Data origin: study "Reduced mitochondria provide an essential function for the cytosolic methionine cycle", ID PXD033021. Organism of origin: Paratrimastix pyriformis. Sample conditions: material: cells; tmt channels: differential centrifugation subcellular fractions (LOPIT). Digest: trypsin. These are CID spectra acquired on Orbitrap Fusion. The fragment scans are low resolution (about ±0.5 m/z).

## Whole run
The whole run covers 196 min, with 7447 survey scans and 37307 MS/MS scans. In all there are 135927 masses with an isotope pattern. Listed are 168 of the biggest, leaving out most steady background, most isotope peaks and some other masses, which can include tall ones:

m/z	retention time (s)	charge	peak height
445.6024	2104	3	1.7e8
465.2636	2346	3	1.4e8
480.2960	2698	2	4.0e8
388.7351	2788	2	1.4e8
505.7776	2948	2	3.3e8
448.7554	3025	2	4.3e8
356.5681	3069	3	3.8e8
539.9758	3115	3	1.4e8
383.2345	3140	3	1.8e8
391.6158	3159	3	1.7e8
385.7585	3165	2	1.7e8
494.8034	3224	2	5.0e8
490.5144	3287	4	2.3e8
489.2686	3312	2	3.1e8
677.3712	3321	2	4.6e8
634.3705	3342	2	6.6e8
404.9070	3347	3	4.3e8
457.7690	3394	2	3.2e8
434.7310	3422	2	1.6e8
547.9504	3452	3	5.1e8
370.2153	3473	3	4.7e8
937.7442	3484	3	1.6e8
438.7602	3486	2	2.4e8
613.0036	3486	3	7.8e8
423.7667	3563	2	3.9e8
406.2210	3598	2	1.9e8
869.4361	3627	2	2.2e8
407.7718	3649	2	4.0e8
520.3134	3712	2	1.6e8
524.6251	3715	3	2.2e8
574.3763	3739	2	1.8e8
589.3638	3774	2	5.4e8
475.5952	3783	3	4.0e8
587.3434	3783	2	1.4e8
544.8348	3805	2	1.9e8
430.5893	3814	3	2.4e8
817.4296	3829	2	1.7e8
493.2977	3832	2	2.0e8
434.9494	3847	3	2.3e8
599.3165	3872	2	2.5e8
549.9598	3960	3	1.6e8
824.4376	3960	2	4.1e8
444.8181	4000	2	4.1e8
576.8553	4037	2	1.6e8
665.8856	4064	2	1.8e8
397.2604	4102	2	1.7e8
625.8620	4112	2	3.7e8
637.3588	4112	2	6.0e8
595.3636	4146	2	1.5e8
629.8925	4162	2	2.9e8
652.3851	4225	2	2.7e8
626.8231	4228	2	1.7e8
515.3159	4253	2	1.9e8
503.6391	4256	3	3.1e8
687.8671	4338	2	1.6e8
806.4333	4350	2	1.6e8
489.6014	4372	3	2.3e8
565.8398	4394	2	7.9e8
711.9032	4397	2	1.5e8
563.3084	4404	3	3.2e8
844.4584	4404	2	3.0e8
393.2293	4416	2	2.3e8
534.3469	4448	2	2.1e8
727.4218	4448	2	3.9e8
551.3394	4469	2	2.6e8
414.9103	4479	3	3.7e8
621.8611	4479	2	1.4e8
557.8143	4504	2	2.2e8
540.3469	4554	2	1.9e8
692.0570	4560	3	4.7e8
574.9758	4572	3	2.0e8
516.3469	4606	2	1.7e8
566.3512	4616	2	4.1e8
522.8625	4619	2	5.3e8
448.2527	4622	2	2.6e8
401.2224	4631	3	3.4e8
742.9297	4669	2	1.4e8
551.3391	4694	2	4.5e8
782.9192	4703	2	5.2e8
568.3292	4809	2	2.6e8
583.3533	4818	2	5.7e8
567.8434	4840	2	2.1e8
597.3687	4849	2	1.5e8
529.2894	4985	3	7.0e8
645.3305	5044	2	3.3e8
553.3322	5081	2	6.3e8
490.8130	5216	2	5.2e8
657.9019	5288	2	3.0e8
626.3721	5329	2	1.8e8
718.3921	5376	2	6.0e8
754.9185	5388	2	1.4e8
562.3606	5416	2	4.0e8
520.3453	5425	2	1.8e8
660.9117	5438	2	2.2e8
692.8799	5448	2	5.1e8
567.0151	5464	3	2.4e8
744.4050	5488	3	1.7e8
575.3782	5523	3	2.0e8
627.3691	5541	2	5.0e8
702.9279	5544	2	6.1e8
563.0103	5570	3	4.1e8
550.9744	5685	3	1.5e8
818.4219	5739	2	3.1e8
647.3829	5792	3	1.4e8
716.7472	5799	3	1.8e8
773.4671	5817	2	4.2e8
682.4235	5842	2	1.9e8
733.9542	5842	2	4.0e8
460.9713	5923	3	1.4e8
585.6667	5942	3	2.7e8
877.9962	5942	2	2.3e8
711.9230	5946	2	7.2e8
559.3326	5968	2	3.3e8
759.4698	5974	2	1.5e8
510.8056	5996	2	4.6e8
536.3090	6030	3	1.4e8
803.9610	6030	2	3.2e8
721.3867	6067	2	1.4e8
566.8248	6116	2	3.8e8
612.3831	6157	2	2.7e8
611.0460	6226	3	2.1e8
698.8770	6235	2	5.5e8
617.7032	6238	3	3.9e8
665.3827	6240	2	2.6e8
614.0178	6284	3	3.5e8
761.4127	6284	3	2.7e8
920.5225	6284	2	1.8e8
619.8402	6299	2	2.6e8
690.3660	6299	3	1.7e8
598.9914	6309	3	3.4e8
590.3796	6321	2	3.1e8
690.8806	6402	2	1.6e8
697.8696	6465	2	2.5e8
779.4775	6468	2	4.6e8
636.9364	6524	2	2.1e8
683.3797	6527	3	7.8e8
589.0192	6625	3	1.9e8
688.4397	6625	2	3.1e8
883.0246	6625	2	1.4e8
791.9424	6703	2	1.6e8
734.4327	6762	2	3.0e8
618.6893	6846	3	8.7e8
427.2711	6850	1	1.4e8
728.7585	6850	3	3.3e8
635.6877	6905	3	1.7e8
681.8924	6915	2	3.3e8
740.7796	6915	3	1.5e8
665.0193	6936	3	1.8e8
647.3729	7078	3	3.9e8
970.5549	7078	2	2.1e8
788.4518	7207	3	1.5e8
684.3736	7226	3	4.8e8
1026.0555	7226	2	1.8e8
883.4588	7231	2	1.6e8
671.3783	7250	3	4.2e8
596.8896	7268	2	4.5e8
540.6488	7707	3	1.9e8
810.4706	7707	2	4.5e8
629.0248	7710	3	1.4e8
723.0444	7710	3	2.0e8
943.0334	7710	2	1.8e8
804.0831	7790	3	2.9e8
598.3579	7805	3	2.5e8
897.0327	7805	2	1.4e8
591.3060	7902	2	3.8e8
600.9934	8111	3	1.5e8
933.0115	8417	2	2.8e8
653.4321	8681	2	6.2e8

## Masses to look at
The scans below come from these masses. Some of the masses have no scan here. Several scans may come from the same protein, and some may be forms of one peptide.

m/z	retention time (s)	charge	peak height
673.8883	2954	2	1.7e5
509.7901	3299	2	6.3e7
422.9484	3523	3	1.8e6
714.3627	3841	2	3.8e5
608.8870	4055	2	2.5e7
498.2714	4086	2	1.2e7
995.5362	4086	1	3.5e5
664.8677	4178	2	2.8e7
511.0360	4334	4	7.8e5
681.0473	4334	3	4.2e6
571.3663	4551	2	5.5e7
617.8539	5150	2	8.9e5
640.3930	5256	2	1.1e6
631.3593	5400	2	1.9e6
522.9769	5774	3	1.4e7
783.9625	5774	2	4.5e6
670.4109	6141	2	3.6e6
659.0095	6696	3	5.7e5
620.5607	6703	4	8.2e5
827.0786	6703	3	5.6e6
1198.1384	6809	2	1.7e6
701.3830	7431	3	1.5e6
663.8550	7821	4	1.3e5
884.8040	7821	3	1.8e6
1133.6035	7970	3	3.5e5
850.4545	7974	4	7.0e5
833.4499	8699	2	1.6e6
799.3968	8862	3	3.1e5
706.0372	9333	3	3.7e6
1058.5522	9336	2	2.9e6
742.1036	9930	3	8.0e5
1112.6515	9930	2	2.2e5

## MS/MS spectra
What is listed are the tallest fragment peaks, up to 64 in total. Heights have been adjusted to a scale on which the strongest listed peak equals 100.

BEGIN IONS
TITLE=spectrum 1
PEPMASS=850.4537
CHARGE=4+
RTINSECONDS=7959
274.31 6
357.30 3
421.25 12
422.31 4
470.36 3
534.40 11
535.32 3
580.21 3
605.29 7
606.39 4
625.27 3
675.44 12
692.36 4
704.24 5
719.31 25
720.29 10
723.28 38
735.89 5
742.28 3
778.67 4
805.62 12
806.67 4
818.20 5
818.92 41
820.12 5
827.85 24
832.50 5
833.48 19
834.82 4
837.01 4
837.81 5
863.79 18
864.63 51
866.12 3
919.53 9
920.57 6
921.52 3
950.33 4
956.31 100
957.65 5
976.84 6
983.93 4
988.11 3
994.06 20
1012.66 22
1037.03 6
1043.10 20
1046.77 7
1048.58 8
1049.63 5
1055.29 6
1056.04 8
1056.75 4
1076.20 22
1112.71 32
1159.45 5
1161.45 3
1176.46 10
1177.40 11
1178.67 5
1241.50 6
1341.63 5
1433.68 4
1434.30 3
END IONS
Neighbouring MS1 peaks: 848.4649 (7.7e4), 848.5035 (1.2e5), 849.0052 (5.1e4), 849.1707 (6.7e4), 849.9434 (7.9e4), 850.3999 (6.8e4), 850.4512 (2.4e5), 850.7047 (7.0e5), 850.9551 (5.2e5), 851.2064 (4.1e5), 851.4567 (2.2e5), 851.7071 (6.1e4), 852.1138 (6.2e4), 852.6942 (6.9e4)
Peptide matches: {"(tmt)-YVSLLPAADERPGQPQASLQESLNAIM(ox)VR": "99%"}
From: Ribonuclease TUDOR 1 (PAPYR_394, A0ABQ8UVL2)
Interpreted peaks:
mz,ion
274.31,y2
421.25,y3
534.40,y4
605.29,y5
719.31,y6
832.50,y7
919.53,y8
1048.58,y9
837.01,y15++
833.48,y23+++
692.36,b4
805.62,b5
723.28,b11++
863.79,b14++
976.84,b16++
1056.04,y19++ or b18++
1176.46,y10 or b20++
422.31,y3 isotope
535.32,y4 isotope
720.29,y6 isotope
806.67,b5 isotope
920.57,y8 isotope
1049.63,y9 isotope

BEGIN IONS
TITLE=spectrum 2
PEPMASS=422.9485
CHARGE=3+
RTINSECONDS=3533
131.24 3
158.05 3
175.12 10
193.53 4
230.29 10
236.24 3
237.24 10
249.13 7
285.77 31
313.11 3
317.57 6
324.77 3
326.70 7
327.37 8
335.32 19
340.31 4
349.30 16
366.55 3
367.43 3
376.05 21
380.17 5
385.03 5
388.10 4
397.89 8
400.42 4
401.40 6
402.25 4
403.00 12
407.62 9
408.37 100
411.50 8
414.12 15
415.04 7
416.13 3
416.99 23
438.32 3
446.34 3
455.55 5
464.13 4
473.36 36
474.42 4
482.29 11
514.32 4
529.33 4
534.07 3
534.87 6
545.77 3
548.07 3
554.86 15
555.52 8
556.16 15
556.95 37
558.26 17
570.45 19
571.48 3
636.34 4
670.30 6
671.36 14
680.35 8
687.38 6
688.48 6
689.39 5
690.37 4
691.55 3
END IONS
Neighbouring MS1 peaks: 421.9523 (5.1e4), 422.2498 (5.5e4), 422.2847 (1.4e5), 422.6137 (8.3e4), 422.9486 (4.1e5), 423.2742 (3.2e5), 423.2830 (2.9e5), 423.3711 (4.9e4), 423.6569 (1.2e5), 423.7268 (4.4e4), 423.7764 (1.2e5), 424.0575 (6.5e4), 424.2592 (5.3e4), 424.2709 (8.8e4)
Peptide matches: {"(tmt)-RLPTPPK(tmt)": "99%"}
From: Large subunit ribosomal protein L21e (PAPYR_6954, A0ABQ8ULE5)
Interpreted peaks:
mz,ion
473.36,y2
237.24,y2++
570.45,y3
285.77,y3++
671.36,y4
349.30,b4++
482.29,b2-NH3
376.05,y1 or y5-H2O++
416.99,precursor-H2O+++
474.42,y2 isotope
571.48,y3 isotope

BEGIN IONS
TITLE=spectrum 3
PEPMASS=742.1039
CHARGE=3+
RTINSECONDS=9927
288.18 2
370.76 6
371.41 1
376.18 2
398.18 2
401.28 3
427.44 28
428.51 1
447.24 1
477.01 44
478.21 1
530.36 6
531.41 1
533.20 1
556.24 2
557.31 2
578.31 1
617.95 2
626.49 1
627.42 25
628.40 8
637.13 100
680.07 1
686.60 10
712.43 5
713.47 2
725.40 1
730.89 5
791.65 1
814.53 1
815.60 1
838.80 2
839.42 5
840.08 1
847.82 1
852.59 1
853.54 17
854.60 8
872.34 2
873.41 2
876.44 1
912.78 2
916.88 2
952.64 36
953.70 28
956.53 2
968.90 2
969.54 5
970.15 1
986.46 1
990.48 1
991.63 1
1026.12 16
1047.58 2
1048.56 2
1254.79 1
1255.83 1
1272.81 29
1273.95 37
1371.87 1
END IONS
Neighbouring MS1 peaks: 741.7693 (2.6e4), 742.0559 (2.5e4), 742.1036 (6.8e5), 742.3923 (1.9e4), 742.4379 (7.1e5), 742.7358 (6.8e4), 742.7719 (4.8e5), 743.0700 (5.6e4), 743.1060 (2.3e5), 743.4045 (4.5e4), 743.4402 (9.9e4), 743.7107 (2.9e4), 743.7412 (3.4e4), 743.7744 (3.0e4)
Peptide matches: {"(tmt)-GVLGAILVPQGDMTLELIR": "99%"}
From: Ribonuclease TUDOR 1 (PAPYR_394, A0ABQ8UVL2)
Interpreted peaks:
mz,ion
401.28,y3
530.36,y4
1047.58,y9
1272.81,y11
637.13,y11++
686.60,y12++
627.42,b5
370.76,b6++
853.54,b7
427.44,b7++
952.64,b8
477.01,b8++
617.95,b11++
712.43,a6
531.41,y4 isotope
628.40,b5 isotope
953.70,b8 isotope

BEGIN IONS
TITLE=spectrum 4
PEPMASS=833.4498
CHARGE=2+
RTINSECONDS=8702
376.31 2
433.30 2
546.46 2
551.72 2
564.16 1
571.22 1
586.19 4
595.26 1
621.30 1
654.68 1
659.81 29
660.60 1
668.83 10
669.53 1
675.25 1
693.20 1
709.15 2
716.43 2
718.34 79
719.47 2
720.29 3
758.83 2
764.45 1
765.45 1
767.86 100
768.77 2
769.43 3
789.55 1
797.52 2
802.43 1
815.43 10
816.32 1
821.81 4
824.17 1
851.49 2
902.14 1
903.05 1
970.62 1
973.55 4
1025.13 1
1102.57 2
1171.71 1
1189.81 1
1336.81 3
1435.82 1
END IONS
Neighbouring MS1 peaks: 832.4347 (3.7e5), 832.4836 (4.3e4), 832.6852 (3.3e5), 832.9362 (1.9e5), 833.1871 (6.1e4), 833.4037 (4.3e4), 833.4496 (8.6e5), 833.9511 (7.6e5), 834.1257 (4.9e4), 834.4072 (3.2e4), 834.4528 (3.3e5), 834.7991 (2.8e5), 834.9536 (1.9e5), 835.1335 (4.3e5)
Peptide matches: {"(tmt)-TQADAVSAESFVVL": "90%"}
From: EGF-like domain-containing protein (PAPYR_5067, A0ABQ8UM10)
Interpreted peaks:
mz,ion
815.43,b6
973.55,b8
1102.57,b9
1336.81,b11
816.32,b6 isotope

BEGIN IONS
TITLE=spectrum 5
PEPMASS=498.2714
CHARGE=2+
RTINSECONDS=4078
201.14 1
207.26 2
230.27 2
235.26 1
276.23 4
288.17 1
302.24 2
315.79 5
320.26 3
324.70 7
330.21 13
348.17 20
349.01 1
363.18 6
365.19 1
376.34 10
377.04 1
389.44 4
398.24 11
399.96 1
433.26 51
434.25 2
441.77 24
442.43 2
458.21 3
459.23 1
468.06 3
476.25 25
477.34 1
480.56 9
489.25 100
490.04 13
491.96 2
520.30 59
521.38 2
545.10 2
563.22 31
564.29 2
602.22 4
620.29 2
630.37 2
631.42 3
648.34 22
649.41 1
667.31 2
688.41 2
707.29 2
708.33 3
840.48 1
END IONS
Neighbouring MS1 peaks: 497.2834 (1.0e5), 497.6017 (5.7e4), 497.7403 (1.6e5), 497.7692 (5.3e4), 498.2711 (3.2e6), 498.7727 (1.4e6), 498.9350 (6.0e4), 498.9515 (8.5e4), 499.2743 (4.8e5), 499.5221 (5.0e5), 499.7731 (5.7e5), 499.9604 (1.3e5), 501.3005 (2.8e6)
Peptide matches: {"(ac)-ASFQSGK(tmt)": "99%"}
From: Ribonuclease TUDOR 1 (PAPYR_394, A0ABQ8UVL2)
Interpreted peaks:
mz,ion
376.34,y1
433.26,y2
520.30,y3
648.34,y4
324.70,y4++
398.24,y5++
441.77,y6++
348.17,b3
476.25,b4
563.22,b5
620.29,b6
630.37,y4-H2O
631.42,y4-NH3
315.79,y4-H2O++
330.21,b3-H2O
458.21,b4-H2O
545.10,b5-H2O
602.22,b6-H2O
320.26,a3
489.25,precursor-H2O++
434.25,y2 isotope
477.34,b4 isotope
521.38,y3 isotope
564.29,b5 isotope
649.41,y4 isotope

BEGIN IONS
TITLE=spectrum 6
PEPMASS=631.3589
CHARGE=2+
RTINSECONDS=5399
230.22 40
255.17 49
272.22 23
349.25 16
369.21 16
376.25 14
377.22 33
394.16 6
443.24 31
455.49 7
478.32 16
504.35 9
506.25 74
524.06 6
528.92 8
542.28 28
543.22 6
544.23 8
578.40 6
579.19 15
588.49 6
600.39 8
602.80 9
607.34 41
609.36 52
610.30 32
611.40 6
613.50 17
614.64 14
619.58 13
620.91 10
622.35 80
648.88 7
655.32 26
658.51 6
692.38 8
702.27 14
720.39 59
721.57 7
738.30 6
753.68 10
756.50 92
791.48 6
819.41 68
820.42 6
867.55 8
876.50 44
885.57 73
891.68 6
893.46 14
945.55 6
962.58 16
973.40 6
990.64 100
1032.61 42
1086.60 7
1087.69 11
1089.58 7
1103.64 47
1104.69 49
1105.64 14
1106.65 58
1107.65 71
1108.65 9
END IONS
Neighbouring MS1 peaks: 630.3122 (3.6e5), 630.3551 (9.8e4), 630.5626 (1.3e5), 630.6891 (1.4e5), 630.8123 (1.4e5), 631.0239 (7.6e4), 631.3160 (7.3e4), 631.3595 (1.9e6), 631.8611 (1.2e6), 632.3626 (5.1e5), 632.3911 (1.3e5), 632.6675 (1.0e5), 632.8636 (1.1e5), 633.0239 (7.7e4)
Peptide matches: {"(tmt)-FQ(deam)TLVGNPR": "99%"}
From: Ribonuclease TUDOR 1 (PAPYR_394, A0ABQ8UVL2)
Interpreted peaks:
mz,ion
272.22,y2
443.24,y4
542.28,y5
655.32,y6
756.50,y7
885.57,y8
377.22,b1
506.25,b2
607.34,b3
720.39,b4
819.41,b5
876.50,b6
990.64,b7
1087.69,b8
255.17,y2-NH3
369.21,y3-NH3
867.55,y8-H2O
973.40,b7-NH3
349.25,a1
478.32,a2
579.19,a3
692.38,a4
791.48,a5
962.58,a7
622.35,precursor-H2O++
543.22,y5 isotope
721.57,b4 isotope
820.42,b5 isotope

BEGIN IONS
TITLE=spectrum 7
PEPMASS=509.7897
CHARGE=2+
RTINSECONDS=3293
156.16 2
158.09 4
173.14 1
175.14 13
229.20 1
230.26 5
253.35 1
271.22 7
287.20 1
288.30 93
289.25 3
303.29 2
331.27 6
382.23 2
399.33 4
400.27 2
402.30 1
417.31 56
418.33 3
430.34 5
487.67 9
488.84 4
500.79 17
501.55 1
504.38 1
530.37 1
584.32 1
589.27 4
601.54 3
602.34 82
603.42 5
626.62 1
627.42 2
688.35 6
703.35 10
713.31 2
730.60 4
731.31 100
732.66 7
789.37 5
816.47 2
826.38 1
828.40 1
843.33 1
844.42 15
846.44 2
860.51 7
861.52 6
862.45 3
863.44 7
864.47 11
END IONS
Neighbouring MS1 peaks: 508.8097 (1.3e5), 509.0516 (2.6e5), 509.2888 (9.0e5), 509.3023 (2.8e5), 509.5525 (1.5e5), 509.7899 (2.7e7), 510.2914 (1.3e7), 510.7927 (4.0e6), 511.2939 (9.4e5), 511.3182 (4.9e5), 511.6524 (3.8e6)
Peptide matches: {"(tmt)-TVGDELR": "99%"}
From: Ribonuclease TUDOR 1 (PAPYR_394, A0ABQ8UVL2)
Interpreted peaks:
mz,ion
175.14,y1
288.30,y2
417.31,y3
589.27,y5
688.35,y6
331.27,b1
430.34,b2
602.34,b4
731.31,b5
844.42,b6
158.09,y1-NH3
271.22,y2-NH3
399.33,y3-H2O
703.35,a5
816.47,a6
500.79,precursor-H2O++
418.33,y3 isotope
603.42,b4 isotope

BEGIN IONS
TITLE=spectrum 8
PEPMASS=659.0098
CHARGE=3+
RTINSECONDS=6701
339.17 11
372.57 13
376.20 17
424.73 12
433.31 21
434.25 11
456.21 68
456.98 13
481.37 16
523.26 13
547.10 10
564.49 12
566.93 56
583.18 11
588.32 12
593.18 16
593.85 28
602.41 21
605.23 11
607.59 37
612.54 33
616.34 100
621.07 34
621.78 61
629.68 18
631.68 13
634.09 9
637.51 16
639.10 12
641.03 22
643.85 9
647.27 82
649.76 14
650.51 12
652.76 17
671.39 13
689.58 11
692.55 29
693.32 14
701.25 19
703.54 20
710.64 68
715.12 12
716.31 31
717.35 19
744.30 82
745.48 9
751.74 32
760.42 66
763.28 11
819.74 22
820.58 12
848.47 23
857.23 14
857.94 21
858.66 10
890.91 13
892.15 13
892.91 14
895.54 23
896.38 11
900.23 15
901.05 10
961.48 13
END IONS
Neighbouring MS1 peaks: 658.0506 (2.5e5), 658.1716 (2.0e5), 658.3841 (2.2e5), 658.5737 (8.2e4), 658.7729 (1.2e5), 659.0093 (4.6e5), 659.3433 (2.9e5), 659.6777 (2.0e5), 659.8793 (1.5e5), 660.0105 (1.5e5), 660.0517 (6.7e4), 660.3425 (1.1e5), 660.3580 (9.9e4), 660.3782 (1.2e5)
Peptide matches: {"(tmt)-MLNIM(ox)LNGVQC(cam)PPSR": "75%", "(tmt)-M(ox)LNIMLNGVQC(cam)PPSR": "25%"}
From: Ribonuclease TUDOR 1 (PAPYR_394, A0ABQ8UVL2)
Interpreted peaks under the best match:
mz,ion
456.21,y4
744.30,y6
564.49,y10++
588.32,b3
848.47,b5
961.48,b6
566.93,b8++
760.42,b11++
607.59,b9-H2O++
616.34,y5 or b9++
745.48,y6 isotope

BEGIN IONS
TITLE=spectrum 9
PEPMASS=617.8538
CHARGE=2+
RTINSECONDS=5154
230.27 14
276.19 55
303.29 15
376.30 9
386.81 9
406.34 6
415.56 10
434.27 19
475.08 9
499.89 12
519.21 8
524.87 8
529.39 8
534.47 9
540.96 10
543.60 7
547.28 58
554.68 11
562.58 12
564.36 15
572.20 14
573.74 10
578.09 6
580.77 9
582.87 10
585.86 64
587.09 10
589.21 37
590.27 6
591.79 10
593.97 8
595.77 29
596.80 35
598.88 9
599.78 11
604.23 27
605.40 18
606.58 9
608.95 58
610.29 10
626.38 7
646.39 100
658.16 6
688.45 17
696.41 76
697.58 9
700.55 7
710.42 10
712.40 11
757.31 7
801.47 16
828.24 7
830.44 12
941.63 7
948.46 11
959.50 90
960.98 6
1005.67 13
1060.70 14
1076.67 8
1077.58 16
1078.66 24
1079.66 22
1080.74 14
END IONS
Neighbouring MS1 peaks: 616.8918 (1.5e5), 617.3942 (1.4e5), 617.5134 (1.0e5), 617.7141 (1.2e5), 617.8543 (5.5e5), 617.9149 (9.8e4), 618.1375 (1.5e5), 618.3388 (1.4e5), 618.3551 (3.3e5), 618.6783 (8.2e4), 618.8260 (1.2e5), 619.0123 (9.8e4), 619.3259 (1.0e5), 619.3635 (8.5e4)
Peptide matches: {"(tmt)-GFLVPSETR": "99%"}
From: Glutamine amidotransferase domain-containing protein (PAPYR_10901, A0ABQ8U4X0)
Interpreted peaks:
mz,ion
276.19,y2
589.21,y5
688.45,y6
801.47,y7
948.46,y8
434.27,b2
547.28,b3
646.39,b4
830.44,b6
959.50,b7
1060.70,b8
529.39,b3-H2O
941.63,b7-H2O
406.34,a2
608.95,precursor-H2O++
590.27,y5 isotope

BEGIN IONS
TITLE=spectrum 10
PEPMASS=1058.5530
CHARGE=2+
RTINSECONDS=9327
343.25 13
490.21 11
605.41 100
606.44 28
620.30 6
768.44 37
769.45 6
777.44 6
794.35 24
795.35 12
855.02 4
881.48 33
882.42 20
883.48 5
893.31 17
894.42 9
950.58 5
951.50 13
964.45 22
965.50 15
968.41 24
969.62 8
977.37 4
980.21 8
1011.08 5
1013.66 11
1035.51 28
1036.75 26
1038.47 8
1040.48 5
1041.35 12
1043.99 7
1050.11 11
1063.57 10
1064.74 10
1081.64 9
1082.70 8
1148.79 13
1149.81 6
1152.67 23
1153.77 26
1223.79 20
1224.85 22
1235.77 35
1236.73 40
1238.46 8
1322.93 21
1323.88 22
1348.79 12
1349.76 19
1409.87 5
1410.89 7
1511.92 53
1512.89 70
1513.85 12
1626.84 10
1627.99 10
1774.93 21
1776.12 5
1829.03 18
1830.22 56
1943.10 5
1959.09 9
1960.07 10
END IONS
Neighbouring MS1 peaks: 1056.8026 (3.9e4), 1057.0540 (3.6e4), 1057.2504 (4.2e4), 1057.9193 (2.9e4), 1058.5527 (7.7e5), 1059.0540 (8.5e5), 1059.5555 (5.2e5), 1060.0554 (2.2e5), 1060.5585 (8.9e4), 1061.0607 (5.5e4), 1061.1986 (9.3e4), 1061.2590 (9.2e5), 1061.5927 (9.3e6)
Peptide matches: {"(tmt)-LFDYISLAAVSSGC(cam)DIR": "99%"}
From: EGF-like domain-containing protein (PAPYR_5067, A0ABQ8UM10)
Interpreted peaks:
mz,ion
620.30,y5
794.35,y7
893.31,y8
964.45,y9
1035.51,y10
1148.79,y11
1235.77,y12
1348.79,y13
1511.92,y14
1626.84,y15
343.25,b1
490.21,b2
605.41,b3
768.44,b4
881.48,b5
968.41,b6
1081.64,b7
1152.67,b8
1223.79,b9
1322.93,b10
1409.87,b11
1829.03,b15
777.44,y7-NH3
950.58,b6-H2O
1063.57,b7-H2O
606.44,b3 isotope
769.45,b4 isotope
795.35,y7 isotope
882.42,b5 isotope
894.42,y8 isotope
965.50,y9 isotope
1149.81,y11 isotope
1323.88,b10 isotope
1627.99,y15 isotope

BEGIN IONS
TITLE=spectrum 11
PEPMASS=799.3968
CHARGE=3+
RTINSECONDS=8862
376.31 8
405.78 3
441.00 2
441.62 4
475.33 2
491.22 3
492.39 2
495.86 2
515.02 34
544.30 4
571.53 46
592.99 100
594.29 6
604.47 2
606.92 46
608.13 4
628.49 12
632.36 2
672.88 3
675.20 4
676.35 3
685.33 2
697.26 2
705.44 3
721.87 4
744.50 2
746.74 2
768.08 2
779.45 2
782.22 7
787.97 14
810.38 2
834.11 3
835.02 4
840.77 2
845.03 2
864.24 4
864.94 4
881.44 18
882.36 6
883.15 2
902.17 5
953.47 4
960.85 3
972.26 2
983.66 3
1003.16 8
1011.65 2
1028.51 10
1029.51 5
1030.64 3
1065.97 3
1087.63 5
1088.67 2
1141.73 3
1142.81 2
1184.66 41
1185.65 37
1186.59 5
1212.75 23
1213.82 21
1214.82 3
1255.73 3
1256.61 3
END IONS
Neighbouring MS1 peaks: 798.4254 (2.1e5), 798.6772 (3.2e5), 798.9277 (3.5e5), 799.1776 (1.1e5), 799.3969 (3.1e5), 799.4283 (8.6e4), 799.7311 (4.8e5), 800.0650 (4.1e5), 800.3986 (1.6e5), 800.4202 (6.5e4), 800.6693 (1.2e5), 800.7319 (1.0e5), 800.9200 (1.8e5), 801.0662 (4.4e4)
Peptide matches: {"(tmt)-C(cam)C(cam)FLAFLAPPPQEEFQGR": "90%"}
From: Ribonuclease TUDOR 1 (PAPYR_394, A0ABQ8UVL2)
Interpreted peaks:
mz,ion
1087.63,y9
544.30,y9++
1184.66,y10
592.99,y10++
1255.73,y11
628.49,y11++
697.26,b3
810.38,b4
881.44,b5
1028.51,b6
515.02,b6++
1141.73,b7
571.53,b7++
1212.75,b8
606.92,b8++
882.36,b5 isotope
1029.51,b6 isotope
1088.67,y9 isotope
1142.81,b7 isotope
1185.65,y10 isotope
1213.82,b8 isotope

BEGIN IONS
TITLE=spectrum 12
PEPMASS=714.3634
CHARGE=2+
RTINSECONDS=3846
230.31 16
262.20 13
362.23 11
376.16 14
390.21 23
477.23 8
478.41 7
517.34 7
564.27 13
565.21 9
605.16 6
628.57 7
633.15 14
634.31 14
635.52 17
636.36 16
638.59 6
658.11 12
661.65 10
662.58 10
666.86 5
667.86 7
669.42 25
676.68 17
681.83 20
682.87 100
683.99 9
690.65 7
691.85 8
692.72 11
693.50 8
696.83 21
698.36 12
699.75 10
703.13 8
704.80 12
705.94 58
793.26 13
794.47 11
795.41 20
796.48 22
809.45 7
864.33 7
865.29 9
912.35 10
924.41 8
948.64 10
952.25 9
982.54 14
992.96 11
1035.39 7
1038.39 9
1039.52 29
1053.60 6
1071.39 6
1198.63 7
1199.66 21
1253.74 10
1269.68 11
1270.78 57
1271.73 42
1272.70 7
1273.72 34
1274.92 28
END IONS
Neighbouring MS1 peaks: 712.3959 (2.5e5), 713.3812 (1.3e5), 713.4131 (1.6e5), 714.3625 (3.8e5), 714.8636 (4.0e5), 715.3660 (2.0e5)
Peptide matches: {"(tmt)-C(cam)GWC(cam)ASTK(tmt)": "99%"}
From: EGF-like domain-containing protein (PAPYR_5067, A0ABQ8UM10)
Interpreted peaks:
mz,ion
376.16,y1
477.23,y2
564.27,y3
635.52,y4
795.41,y5
1038.39,y7
390.21,b1
633.15,b3
793.26,b4
864.33,b5
1035.39,b7-NH3
362.23,a1
605.16,a3

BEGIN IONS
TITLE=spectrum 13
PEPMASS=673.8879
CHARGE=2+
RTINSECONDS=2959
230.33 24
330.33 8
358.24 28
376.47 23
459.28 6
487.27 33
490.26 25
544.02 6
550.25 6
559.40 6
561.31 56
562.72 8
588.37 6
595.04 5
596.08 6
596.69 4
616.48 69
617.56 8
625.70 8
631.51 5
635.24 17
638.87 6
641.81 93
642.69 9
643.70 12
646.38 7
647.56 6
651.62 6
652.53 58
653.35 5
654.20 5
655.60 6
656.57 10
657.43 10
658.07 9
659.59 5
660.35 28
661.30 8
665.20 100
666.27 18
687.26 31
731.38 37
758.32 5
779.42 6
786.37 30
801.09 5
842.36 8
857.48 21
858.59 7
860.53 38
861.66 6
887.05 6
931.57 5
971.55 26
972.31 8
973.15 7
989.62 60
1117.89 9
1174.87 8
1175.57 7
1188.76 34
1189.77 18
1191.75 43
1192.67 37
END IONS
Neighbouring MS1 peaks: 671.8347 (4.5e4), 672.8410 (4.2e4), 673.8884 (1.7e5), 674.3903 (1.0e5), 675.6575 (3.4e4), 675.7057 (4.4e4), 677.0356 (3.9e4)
Peptide matches: {"(tmt)-QEEAVANK(tmt)": "99%"}
From: Ribonuclease TUDOR 1 (PAPYR_394, A0ABQ8UVL2)
Interpreted peaks:
mz,ion
376.47,y1
490.26,y2
561.31,y3
660.35,y4
731.38,y5
860.53,y6
989.62,y7
358.24,b1
487.27,b2
616.48,b3
687.26,b4
786.37,b5
857.48,b6
971.55,b7
842.36,y6-H2O
330.33,a1
459.28,a2
588.37,a3
665.20,precursor-H2O++
617.56,b3 isotope
661.30,y4 isotope
858.59,b6 isotope
861.66,y6 isotope

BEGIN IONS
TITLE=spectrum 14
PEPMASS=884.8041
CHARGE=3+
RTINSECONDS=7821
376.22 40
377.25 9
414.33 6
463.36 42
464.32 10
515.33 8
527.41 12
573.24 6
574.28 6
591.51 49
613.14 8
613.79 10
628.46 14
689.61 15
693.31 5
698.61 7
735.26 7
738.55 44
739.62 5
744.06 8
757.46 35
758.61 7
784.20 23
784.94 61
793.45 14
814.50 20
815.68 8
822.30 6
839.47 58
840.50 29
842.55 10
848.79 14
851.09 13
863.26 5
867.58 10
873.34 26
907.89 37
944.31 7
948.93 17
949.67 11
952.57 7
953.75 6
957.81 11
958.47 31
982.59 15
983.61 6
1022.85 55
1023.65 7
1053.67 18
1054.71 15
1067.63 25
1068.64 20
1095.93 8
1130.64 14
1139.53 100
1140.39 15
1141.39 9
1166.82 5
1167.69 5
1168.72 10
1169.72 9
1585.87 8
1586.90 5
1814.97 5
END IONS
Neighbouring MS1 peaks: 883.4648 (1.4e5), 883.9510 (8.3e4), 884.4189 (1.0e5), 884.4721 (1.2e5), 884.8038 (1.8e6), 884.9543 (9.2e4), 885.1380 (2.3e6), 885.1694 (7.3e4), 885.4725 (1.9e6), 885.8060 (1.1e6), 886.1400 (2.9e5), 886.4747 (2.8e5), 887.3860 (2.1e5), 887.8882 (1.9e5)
Peptide matches: {"(tmt)-ALTLEGPAADGC(cam)TVDITFQSK(tmt)": "99%"}
From: EGF-like domain-containing protein (PAPYR_5067, A0ABQ8UM10)
Interpreted peaks:
mz,ion
376.22,y1
463.36,y2
591.51,y3
738.55,y4
839.47,y5
952.57,y6
1067.63,y7
1166.82,y8
414.33,b2
515.33,b3
628.46,b4
757.46,b5
814.50,b6
982.59,b8
1053.67,b9
527.41,b9++
1168.72,b10
613.79,b11++
693.31,b12++
744.06,b13++
1585.87,b14
793.45,b14++
851.09,b15++
907.89,b16++
958.47,b17++
1095.93,b19++
1139.53,b20++
1022.85,b18-H2O++
948.93,y16++ or b17-H2O++
377.25,y1 isotope
464.32,y2 isotope
739.62,y4 isotope
758.61,b5 isotope
815.68,b6 isotope
840.50,y5 isotope
983.61,b8 isotope
1054.71,b9 isotope
1068.64,y7 isotope
1169.72,b10 isotope
1586.90,b14 isotope

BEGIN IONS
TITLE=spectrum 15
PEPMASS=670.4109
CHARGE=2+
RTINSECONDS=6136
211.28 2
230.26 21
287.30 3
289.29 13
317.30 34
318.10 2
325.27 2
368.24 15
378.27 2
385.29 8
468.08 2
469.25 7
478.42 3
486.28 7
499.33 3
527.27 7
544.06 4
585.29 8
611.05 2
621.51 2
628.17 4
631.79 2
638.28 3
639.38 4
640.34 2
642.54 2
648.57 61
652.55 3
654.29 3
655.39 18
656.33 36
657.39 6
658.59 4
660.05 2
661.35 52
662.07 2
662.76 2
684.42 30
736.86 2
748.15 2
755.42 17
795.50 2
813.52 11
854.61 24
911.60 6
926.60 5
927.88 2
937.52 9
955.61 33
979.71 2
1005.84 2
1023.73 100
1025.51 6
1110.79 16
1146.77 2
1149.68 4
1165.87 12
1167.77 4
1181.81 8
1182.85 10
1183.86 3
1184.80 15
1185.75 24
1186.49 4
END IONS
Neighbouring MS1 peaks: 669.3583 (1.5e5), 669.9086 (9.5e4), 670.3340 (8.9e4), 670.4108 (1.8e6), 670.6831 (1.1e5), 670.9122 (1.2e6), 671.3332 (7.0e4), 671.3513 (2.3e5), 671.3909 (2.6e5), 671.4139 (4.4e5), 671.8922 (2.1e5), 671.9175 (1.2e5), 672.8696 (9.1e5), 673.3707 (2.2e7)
Peptide matches: {"(tmt)-SPIEVVTPLR": "99%"}
From: Large subunit ribosomal protein L21e (PAPYR_6954, A0ABQ8ULE5)
Interpreted peaks:
mz,ion
385.29,y3
486.28,y4
585.29,y5
684.42,y6
813.52,y7
926.60,y8
1023.73,y9
317.30,b1
527.27,b3
656.33,b4
755.42,b5
854.61,b6
955.61,b7
1165.87,b9
368.24,y3-NH3
469.25,y4-NH3
795.50,y7-H2O
638.28,b4-H2O
937.52,b7-H2O
289.29,a1
499.33,a3
661.35,precursor-H2O++
657.39,b4 isotope

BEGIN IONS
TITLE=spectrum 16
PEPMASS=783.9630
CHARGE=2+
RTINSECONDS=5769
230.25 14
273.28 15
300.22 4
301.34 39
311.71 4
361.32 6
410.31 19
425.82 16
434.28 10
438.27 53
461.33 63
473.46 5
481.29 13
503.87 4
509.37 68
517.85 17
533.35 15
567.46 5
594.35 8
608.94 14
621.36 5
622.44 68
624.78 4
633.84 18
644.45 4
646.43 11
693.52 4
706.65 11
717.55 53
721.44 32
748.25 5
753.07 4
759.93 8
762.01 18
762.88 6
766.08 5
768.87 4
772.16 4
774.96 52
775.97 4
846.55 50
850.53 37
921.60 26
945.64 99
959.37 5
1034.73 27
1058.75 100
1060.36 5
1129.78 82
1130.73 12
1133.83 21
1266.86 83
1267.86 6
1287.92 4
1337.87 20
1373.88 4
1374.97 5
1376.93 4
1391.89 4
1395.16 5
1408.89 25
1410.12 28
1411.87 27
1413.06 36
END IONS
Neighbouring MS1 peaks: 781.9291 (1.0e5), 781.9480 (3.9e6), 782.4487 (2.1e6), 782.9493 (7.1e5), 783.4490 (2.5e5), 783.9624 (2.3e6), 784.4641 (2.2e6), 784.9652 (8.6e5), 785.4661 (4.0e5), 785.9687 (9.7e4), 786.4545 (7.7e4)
Peptide matches: {"(tmt)-AHAIVEAIVTASR": "99%"}
From: Ribonuclease TUDOR 1 (PAPYR_394, A0ABQ8UVL2)
Interpreted peaks:
mz,ion
434.28,y4
533.35,y5
646.43,y6
717.55,y7
846.55,y8
945.64,y9
473.46,y9++
1058.75,y10
1129.78,y11
1266.86,y12
633.84,y12++
301.34,b1
438.27,b2
509.37,b3
622.44,b4
721.44,b5
850.53,b6
425.82,b6++
921.60,b7
461.33,b7++
1034.73,b8
517.85,b8++
1133.83,b9
567.46,b9++
1287.92,b11-H2O
1374.97,b12-H2O
273.28,a1
410.31,a2
481.29,a3
693.52,a5
774.96,precursor-H2O++
1130.73,y11 isotope
1267.86,y12 isotope

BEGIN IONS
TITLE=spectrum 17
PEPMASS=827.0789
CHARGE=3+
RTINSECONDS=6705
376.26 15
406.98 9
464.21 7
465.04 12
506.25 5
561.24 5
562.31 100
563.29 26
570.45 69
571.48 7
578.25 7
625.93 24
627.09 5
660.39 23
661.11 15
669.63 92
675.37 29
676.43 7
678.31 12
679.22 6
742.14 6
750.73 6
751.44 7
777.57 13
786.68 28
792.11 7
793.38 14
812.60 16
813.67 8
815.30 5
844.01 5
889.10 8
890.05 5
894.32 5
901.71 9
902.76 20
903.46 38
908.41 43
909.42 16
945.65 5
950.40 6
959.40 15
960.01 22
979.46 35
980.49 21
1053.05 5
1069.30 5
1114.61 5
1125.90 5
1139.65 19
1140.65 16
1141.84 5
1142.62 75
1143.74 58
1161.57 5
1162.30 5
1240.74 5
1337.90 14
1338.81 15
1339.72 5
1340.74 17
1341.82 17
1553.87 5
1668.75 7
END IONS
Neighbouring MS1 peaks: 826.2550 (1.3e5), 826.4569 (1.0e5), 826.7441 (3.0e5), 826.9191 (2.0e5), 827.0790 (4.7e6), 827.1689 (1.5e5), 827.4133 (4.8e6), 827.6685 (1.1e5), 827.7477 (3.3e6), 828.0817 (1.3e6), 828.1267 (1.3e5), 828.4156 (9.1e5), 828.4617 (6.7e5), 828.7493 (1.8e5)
Peptide matches: {"(tmt)-LYGDDDAYPTPDDHIWK(tmt)": "99%"}
From: EGF-like domain-containing protein (PAPYR_5067, A0ABQ8UM10)
Interpreted peaks:
mz,ion
376.26,y1
562.31,y2
675.37,y3
812.60,y4
406.98,y4++
464.21,y5++
1139.65,y7
570.45,y7++
1240.74,y8
669.63,y9++
786.68,y11++
844.01,y12++
901.71,y13++
506.25,b2
678.31,b4
793.38,b5
908.41,b6
979.46,b7
1142.62,b8
1340.74,b10
902.76,b14++
1553.87,y11-H2O
1668.75,y12-H2O
660.39,b4-H2O or y9-H2O++
959.40,b15++ or y14++
676.43,y3 isotope
679.22,b4 isotope
813.67,y4 isotope
909.42,b6 isotope
980.49,b7 isotope
1140.65,y7 isotope
1143.74,b8 isotope
1341.82,b10 isotope

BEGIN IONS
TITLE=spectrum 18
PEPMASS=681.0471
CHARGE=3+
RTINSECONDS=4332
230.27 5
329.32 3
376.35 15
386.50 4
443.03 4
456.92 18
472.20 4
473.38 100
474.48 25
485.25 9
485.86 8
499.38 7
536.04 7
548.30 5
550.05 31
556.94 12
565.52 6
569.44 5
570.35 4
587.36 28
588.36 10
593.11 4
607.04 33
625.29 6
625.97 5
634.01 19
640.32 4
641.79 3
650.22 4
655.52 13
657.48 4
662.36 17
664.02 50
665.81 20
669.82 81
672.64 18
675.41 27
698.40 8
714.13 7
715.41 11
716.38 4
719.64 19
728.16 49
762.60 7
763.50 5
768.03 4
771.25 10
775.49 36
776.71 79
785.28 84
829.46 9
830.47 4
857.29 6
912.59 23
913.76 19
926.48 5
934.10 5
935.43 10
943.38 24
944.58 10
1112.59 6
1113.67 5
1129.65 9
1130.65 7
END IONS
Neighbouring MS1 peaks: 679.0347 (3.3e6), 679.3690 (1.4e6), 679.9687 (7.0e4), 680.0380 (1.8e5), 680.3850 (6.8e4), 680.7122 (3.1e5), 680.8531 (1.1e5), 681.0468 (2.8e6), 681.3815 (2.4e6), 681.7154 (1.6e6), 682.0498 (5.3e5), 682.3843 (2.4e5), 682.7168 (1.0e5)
Peptide matches: {"(tmt)-VGIYLHGENNQNPK(tmt)": "99%"}
From: F5/8 type C domain-containing protein (PAPYR_3495, A0ABQ8UMP8)
Interpreted peaks:
mz,ion
376.35,y1
473.38,y2
587.36,y3
715.41,y4
829.46,y5
943.38,y6
1129.65,y8
565.52,y8++
634.01,y9++
329.32,b1
499.38,b3
662.36,b4
775.49,b5
912.59,b6
456.92,b6++
485.25,b7++
550.05,b8++
607.04,b9++
664.02,b10++
728.16,b11++
785.28,b12++
569.44,y3-H2O
698.40,y4-NH3
926.48,y6-NH3
1112.59,y8-NH3
675.41,precursor-H2O+++
474.48,y2 isotope
588.36,y3 isotope
716.38,y4 isotope
830.47,y5 isotope
944.58,y6 isotope
1113.67,y8-NH3 isotope
1130.65,y8 isotope

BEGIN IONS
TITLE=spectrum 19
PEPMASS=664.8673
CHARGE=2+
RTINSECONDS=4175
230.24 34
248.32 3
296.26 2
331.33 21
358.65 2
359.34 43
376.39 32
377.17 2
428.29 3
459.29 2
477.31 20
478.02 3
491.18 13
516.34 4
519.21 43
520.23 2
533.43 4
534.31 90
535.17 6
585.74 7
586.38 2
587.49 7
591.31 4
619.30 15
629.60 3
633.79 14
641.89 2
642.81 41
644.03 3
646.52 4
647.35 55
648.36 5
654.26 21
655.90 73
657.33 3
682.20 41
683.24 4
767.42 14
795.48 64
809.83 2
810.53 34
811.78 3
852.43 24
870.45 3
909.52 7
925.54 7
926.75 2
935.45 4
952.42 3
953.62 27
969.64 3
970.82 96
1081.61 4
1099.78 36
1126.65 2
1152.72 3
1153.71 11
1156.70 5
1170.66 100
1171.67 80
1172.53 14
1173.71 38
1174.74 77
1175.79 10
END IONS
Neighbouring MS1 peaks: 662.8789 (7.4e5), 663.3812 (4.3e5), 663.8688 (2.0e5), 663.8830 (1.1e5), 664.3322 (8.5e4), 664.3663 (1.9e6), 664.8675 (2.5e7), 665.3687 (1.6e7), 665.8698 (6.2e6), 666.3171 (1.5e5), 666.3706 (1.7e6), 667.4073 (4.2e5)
Peptide matches: {"(tmt)-EC(cam)YLGTK(tmt)": "99%"}
From: EGF-like domain-containing protein (PAPYR_5067, A0ABQ8UM10)
Interpreted peaks:
mz,ion
376.39,y1
477.31,y2
534.31,y3
647.35,y4
810.53,y5
970.82,y6
359.34,b1
519.21,b2
682.20,b3
795.48,b4
852.43,b5
459.29,y2-H2O
516.34,y3-H2O
952.42,y6-H2O
935.45,b6-H2O
331.33,a1
491.18,a2
654.26,a3
767.42,a4
925.54,a6
953.62,b6 or y6-NH3
655.90,precursor-H2O++
520.23,b2 isotope
535.17,y3 isotope
648.36,y4 isotope
683.24,b3 isotope

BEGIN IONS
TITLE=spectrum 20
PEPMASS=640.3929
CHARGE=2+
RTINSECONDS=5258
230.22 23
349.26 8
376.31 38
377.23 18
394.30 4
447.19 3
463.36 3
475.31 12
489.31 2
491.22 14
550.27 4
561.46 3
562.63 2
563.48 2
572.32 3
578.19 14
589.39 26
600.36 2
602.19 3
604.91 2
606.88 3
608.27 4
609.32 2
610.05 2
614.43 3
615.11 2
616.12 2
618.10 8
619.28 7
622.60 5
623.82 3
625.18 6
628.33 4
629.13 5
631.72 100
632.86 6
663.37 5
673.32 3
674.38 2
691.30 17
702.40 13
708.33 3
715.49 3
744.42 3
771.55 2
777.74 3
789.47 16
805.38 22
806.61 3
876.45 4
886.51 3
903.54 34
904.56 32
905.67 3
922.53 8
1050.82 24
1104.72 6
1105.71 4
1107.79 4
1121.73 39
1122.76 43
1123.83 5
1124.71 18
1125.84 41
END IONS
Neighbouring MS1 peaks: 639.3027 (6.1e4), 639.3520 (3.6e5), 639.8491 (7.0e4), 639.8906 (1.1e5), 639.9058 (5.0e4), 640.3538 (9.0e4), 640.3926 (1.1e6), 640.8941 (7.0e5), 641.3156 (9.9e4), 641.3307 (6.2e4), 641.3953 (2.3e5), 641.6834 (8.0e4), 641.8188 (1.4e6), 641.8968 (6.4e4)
Peptide matches: {"(tmt)-FNSLNVK(tmt)": "99%"}
From: Deoxyribonuclease II family protein (PAPYR_1696, A0ABQ8UWP4)
Interpreted peaks:
mz,ion
376.31,y1
475.31,y2
589.39,y3
702.40,y4
789.47,y5
903.54,y6
377.23,b1
491.22,b2
578.19,b3
691.30,b4
805.38,b5
572.32,y3-NH3
771.55,y5-H2O
673.32,b4-H2O
349.26,a1
463.36,a2
550.27,a3
663.37,a4
876.45,a6
631.72,precursor-H2O++

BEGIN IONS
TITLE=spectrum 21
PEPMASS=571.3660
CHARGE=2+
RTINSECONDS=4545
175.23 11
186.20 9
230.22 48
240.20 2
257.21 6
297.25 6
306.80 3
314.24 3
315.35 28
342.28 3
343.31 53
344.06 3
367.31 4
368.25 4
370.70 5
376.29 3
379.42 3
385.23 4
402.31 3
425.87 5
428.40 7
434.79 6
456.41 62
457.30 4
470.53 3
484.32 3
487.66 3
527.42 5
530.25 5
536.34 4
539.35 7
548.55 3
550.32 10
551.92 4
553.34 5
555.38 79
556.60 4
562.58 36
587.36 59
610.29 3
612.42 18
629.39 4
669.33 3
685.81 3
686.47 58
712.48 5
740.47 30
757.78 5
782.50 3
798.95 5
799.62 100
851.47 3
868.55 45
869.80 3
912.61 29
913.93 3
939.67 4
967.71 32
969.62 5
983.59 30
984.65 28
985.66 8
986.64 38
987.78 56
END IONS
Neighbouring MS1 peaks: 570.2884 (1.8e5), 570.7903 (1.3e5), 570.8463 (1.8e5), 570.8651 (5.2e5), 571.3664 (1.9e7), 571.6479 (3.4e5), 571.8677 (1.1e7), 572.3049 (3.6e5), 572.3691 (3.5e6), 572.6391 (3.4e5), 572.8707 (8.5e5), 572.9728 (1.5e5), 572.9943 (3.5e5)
Peptide matches: {"(tmt)-LLVGQQVR": "99%"}
From: Ribonuclease TUDOR 1 (PAPYR_394, A0ABQ8UVL2)
Interpreted peaks:
mz,ion
175.23,y1
402.31,y3
587.36,y5
686.47,y6
799.62,y7
343.31,b1
456.41,b2
555.38,b3
612.42,b4
740.47,b5
868.55,b6
967.71,b7
257.21,y2-NH3
385.23,y3-NH3
782.50,y7-NH3
851.47,b6-NH3
315.35,a1
428.40,a2
527.42,a3
939.67,a7
562.58,precursor-H2O++
457.30,b2 isotope

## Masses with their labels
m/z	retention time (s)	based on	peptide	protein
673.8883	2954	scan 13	(tmt)-QEEAVANK(tmt)	Ribonuclease TUDOR 1 (A0ABQ8UVL2)
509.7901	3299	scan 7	(tmt)-TVGDELR	Ribonuclease TUDOR 1 (A0ABQ8UVL2)
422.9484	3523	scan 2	(tmt)-RLPTPPK(tmt)	Large subunit ribosomal protein L21e (A0ABQ8ULE5)
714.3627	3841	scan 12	(tmt)-C(cam)GWC(cam)ASTK(tmt)	EGF-like domain-containing protein (A0ABQ8UM10)
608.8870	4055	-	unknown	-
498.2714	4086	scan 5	(ac)-ASFQSGK(tmt)	Ribonuclease TUDOR 1 (A0ABQ8UVL2)
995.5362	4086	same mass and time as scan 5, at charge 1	(ac)-ASFQSGK(tmt)	Ribonuclease TUDOR 1 (A0ABQ8UVL2)
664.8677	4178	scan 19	(tmt)-EC(cam)YLGTK(tmt)	EGF-like domain-containing protein (A0ABQ8UM10)
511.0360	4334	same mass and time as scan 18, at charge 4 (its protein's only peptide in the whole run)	(tmt)-VGIYLHGENNQNPK(tmt)	F5/8 type C domain-containing protein (A0ABQ8UMP8) (rests on one peptide)
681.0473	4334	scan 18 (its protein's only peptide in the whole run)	(tmt)-VGIYLHGENNQNPK(tmt)	F5/8 type C domain-containing protein (A0ABQ8UMP8) (rests on one peptide)
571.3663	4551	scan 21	(tmt)-LLVGQQVR	Ribonuclease TUDOR 1 (A0ABQ8UVL2)
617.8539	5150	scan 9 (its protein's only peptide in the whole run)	(tmt)-GFLVPSETR	Glutamine amidotransferase domain-containing protein (A0ABQ8U4X0) (rests on one peptide)
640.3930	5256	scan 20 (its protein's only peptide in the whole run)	(tmt)-FNSLNVK(tmt)	Deoxyribonuclease II family protein (A0ABQ8UWP4) (rests on one peptide)
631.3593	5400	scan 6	(tmt)-FQ(deam)TLVGNPR	Ribonuclease TUDOR 1 (A0ABQ8UVL2)
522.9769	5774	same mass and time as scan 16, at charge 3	(tmt)-AHAIVEAIVTASR	Ribonuclease TUDOR 1 (A0ABQ8UVL2)
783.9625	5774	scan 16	(tmt)-AHAIVEAIVTASR	Ribonuclease TUDOR 1 (A0ABQ8UVL2)
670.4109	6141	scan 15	(tmt)-SPIEVVTPLR	Large subunit ribosomal protein L21e (A0ABQ8ULE5)
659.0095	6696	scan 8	(tmt)-MLNIM(ox)LNGVQC(cam)PPSR (site uncertain)	Ribonuclease TUDOR 1 (A0ABQ8UVL2)
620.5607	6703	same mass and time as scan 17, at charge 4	(tmt)-LYGDDDAYPTPDDHIWK(tmt)	EGF-like domain-containing protein (A0ABQ8UM10)
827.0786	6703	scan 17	(tmt)-LYGDDDAYPTPDDHIWK(tmt)	EGF-like domain-containing protein (A0ABQ8UM10)
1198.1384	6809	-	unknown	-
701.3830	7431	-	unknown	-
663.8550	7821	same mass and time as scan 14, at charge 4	(tmt)-ALTLEGPAADGC(cam)TVDITFQSK(tmt)	EGF-like domain-containing protein (A0ABQ8UM10)
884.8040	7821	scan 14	(tmt)-ALTLEGPAADGC(cam)TVDITFQSK(tmt)	EGF-like domain-containing protein (A0ABQ8UM10)
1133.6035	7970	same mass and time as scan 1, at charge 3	(tmt)-YVSLLPAADERPGQPQASLQESLNAIM(ox)VR	Ribonuclease TUDOR 1 (A0ABQ8UVL2)
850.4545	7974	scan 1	(tmt)-YVSLLPAADERPGQPQASLQESLNAIM(ox)VR	Ribonuclease TUDOR 1 (A0ABQ8UVL2)
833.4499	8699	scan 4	(tmt)-TQADAVSAESFVVL	EGF-like domain-containing protein (A0ABQ8UM10)
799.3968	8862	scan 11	(tmt)-C(cam)C(cam)FLAFLAPPPQEEFQGR	Ribonuclease TUDOR 1 (A0ABQ8UVL2)
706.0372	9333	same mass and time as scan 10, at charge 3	(tmt)-LFDYISLAAVSSGC(cam)DIR	EGF-like domain-containing protein (A0ABQ8UM10)
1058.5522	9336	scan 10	(tmt)-LFDYISLAAVSSGC(cam)DIR	EGF-like domain-containing protein (A0ABQ8UM10)
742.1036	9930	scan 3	(tmt)-GVLGAILVPQGDMTLELIR	Ribonuclease TUDOR 1 (A0ABQ8UVL2)
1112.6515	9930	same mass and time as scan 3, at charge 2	(tmt)-GVLGAILVPQGDMTLELIR	Ribonuclease TUDOR 1 (A0ABQ8UVL2)

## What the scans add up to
- Scans 1, 3, 5, 6, 7, 8, 11, 13, 16 and 21: 10 peptides of Ribonuclease TUDOR 1 (PAPYR_394, A0ABQ8UVL2). These scans cover residues 2-8, 193-207, 238-256, 375-382, 481-489, 504-516, 616-622, 782-799, 827-855 and 880-887 of its 917 residues.
- Scans 2 and 15: 2 peptides of Large subunit ribosomal protein L21e (PAPYR_6954, A0ABQ8ULE5). These scans cover residues 75-81 and 89-98 of its 103 residues.
- Scans 4, 10, 12, 14, 17 and 19: 6 peptides of EGF-like domain-containing protein (PAPYR_5067, A0ABQ8UM10). These scans cover residues 98-111, 255-288, 314-334 and 352-366 of its 463 residues.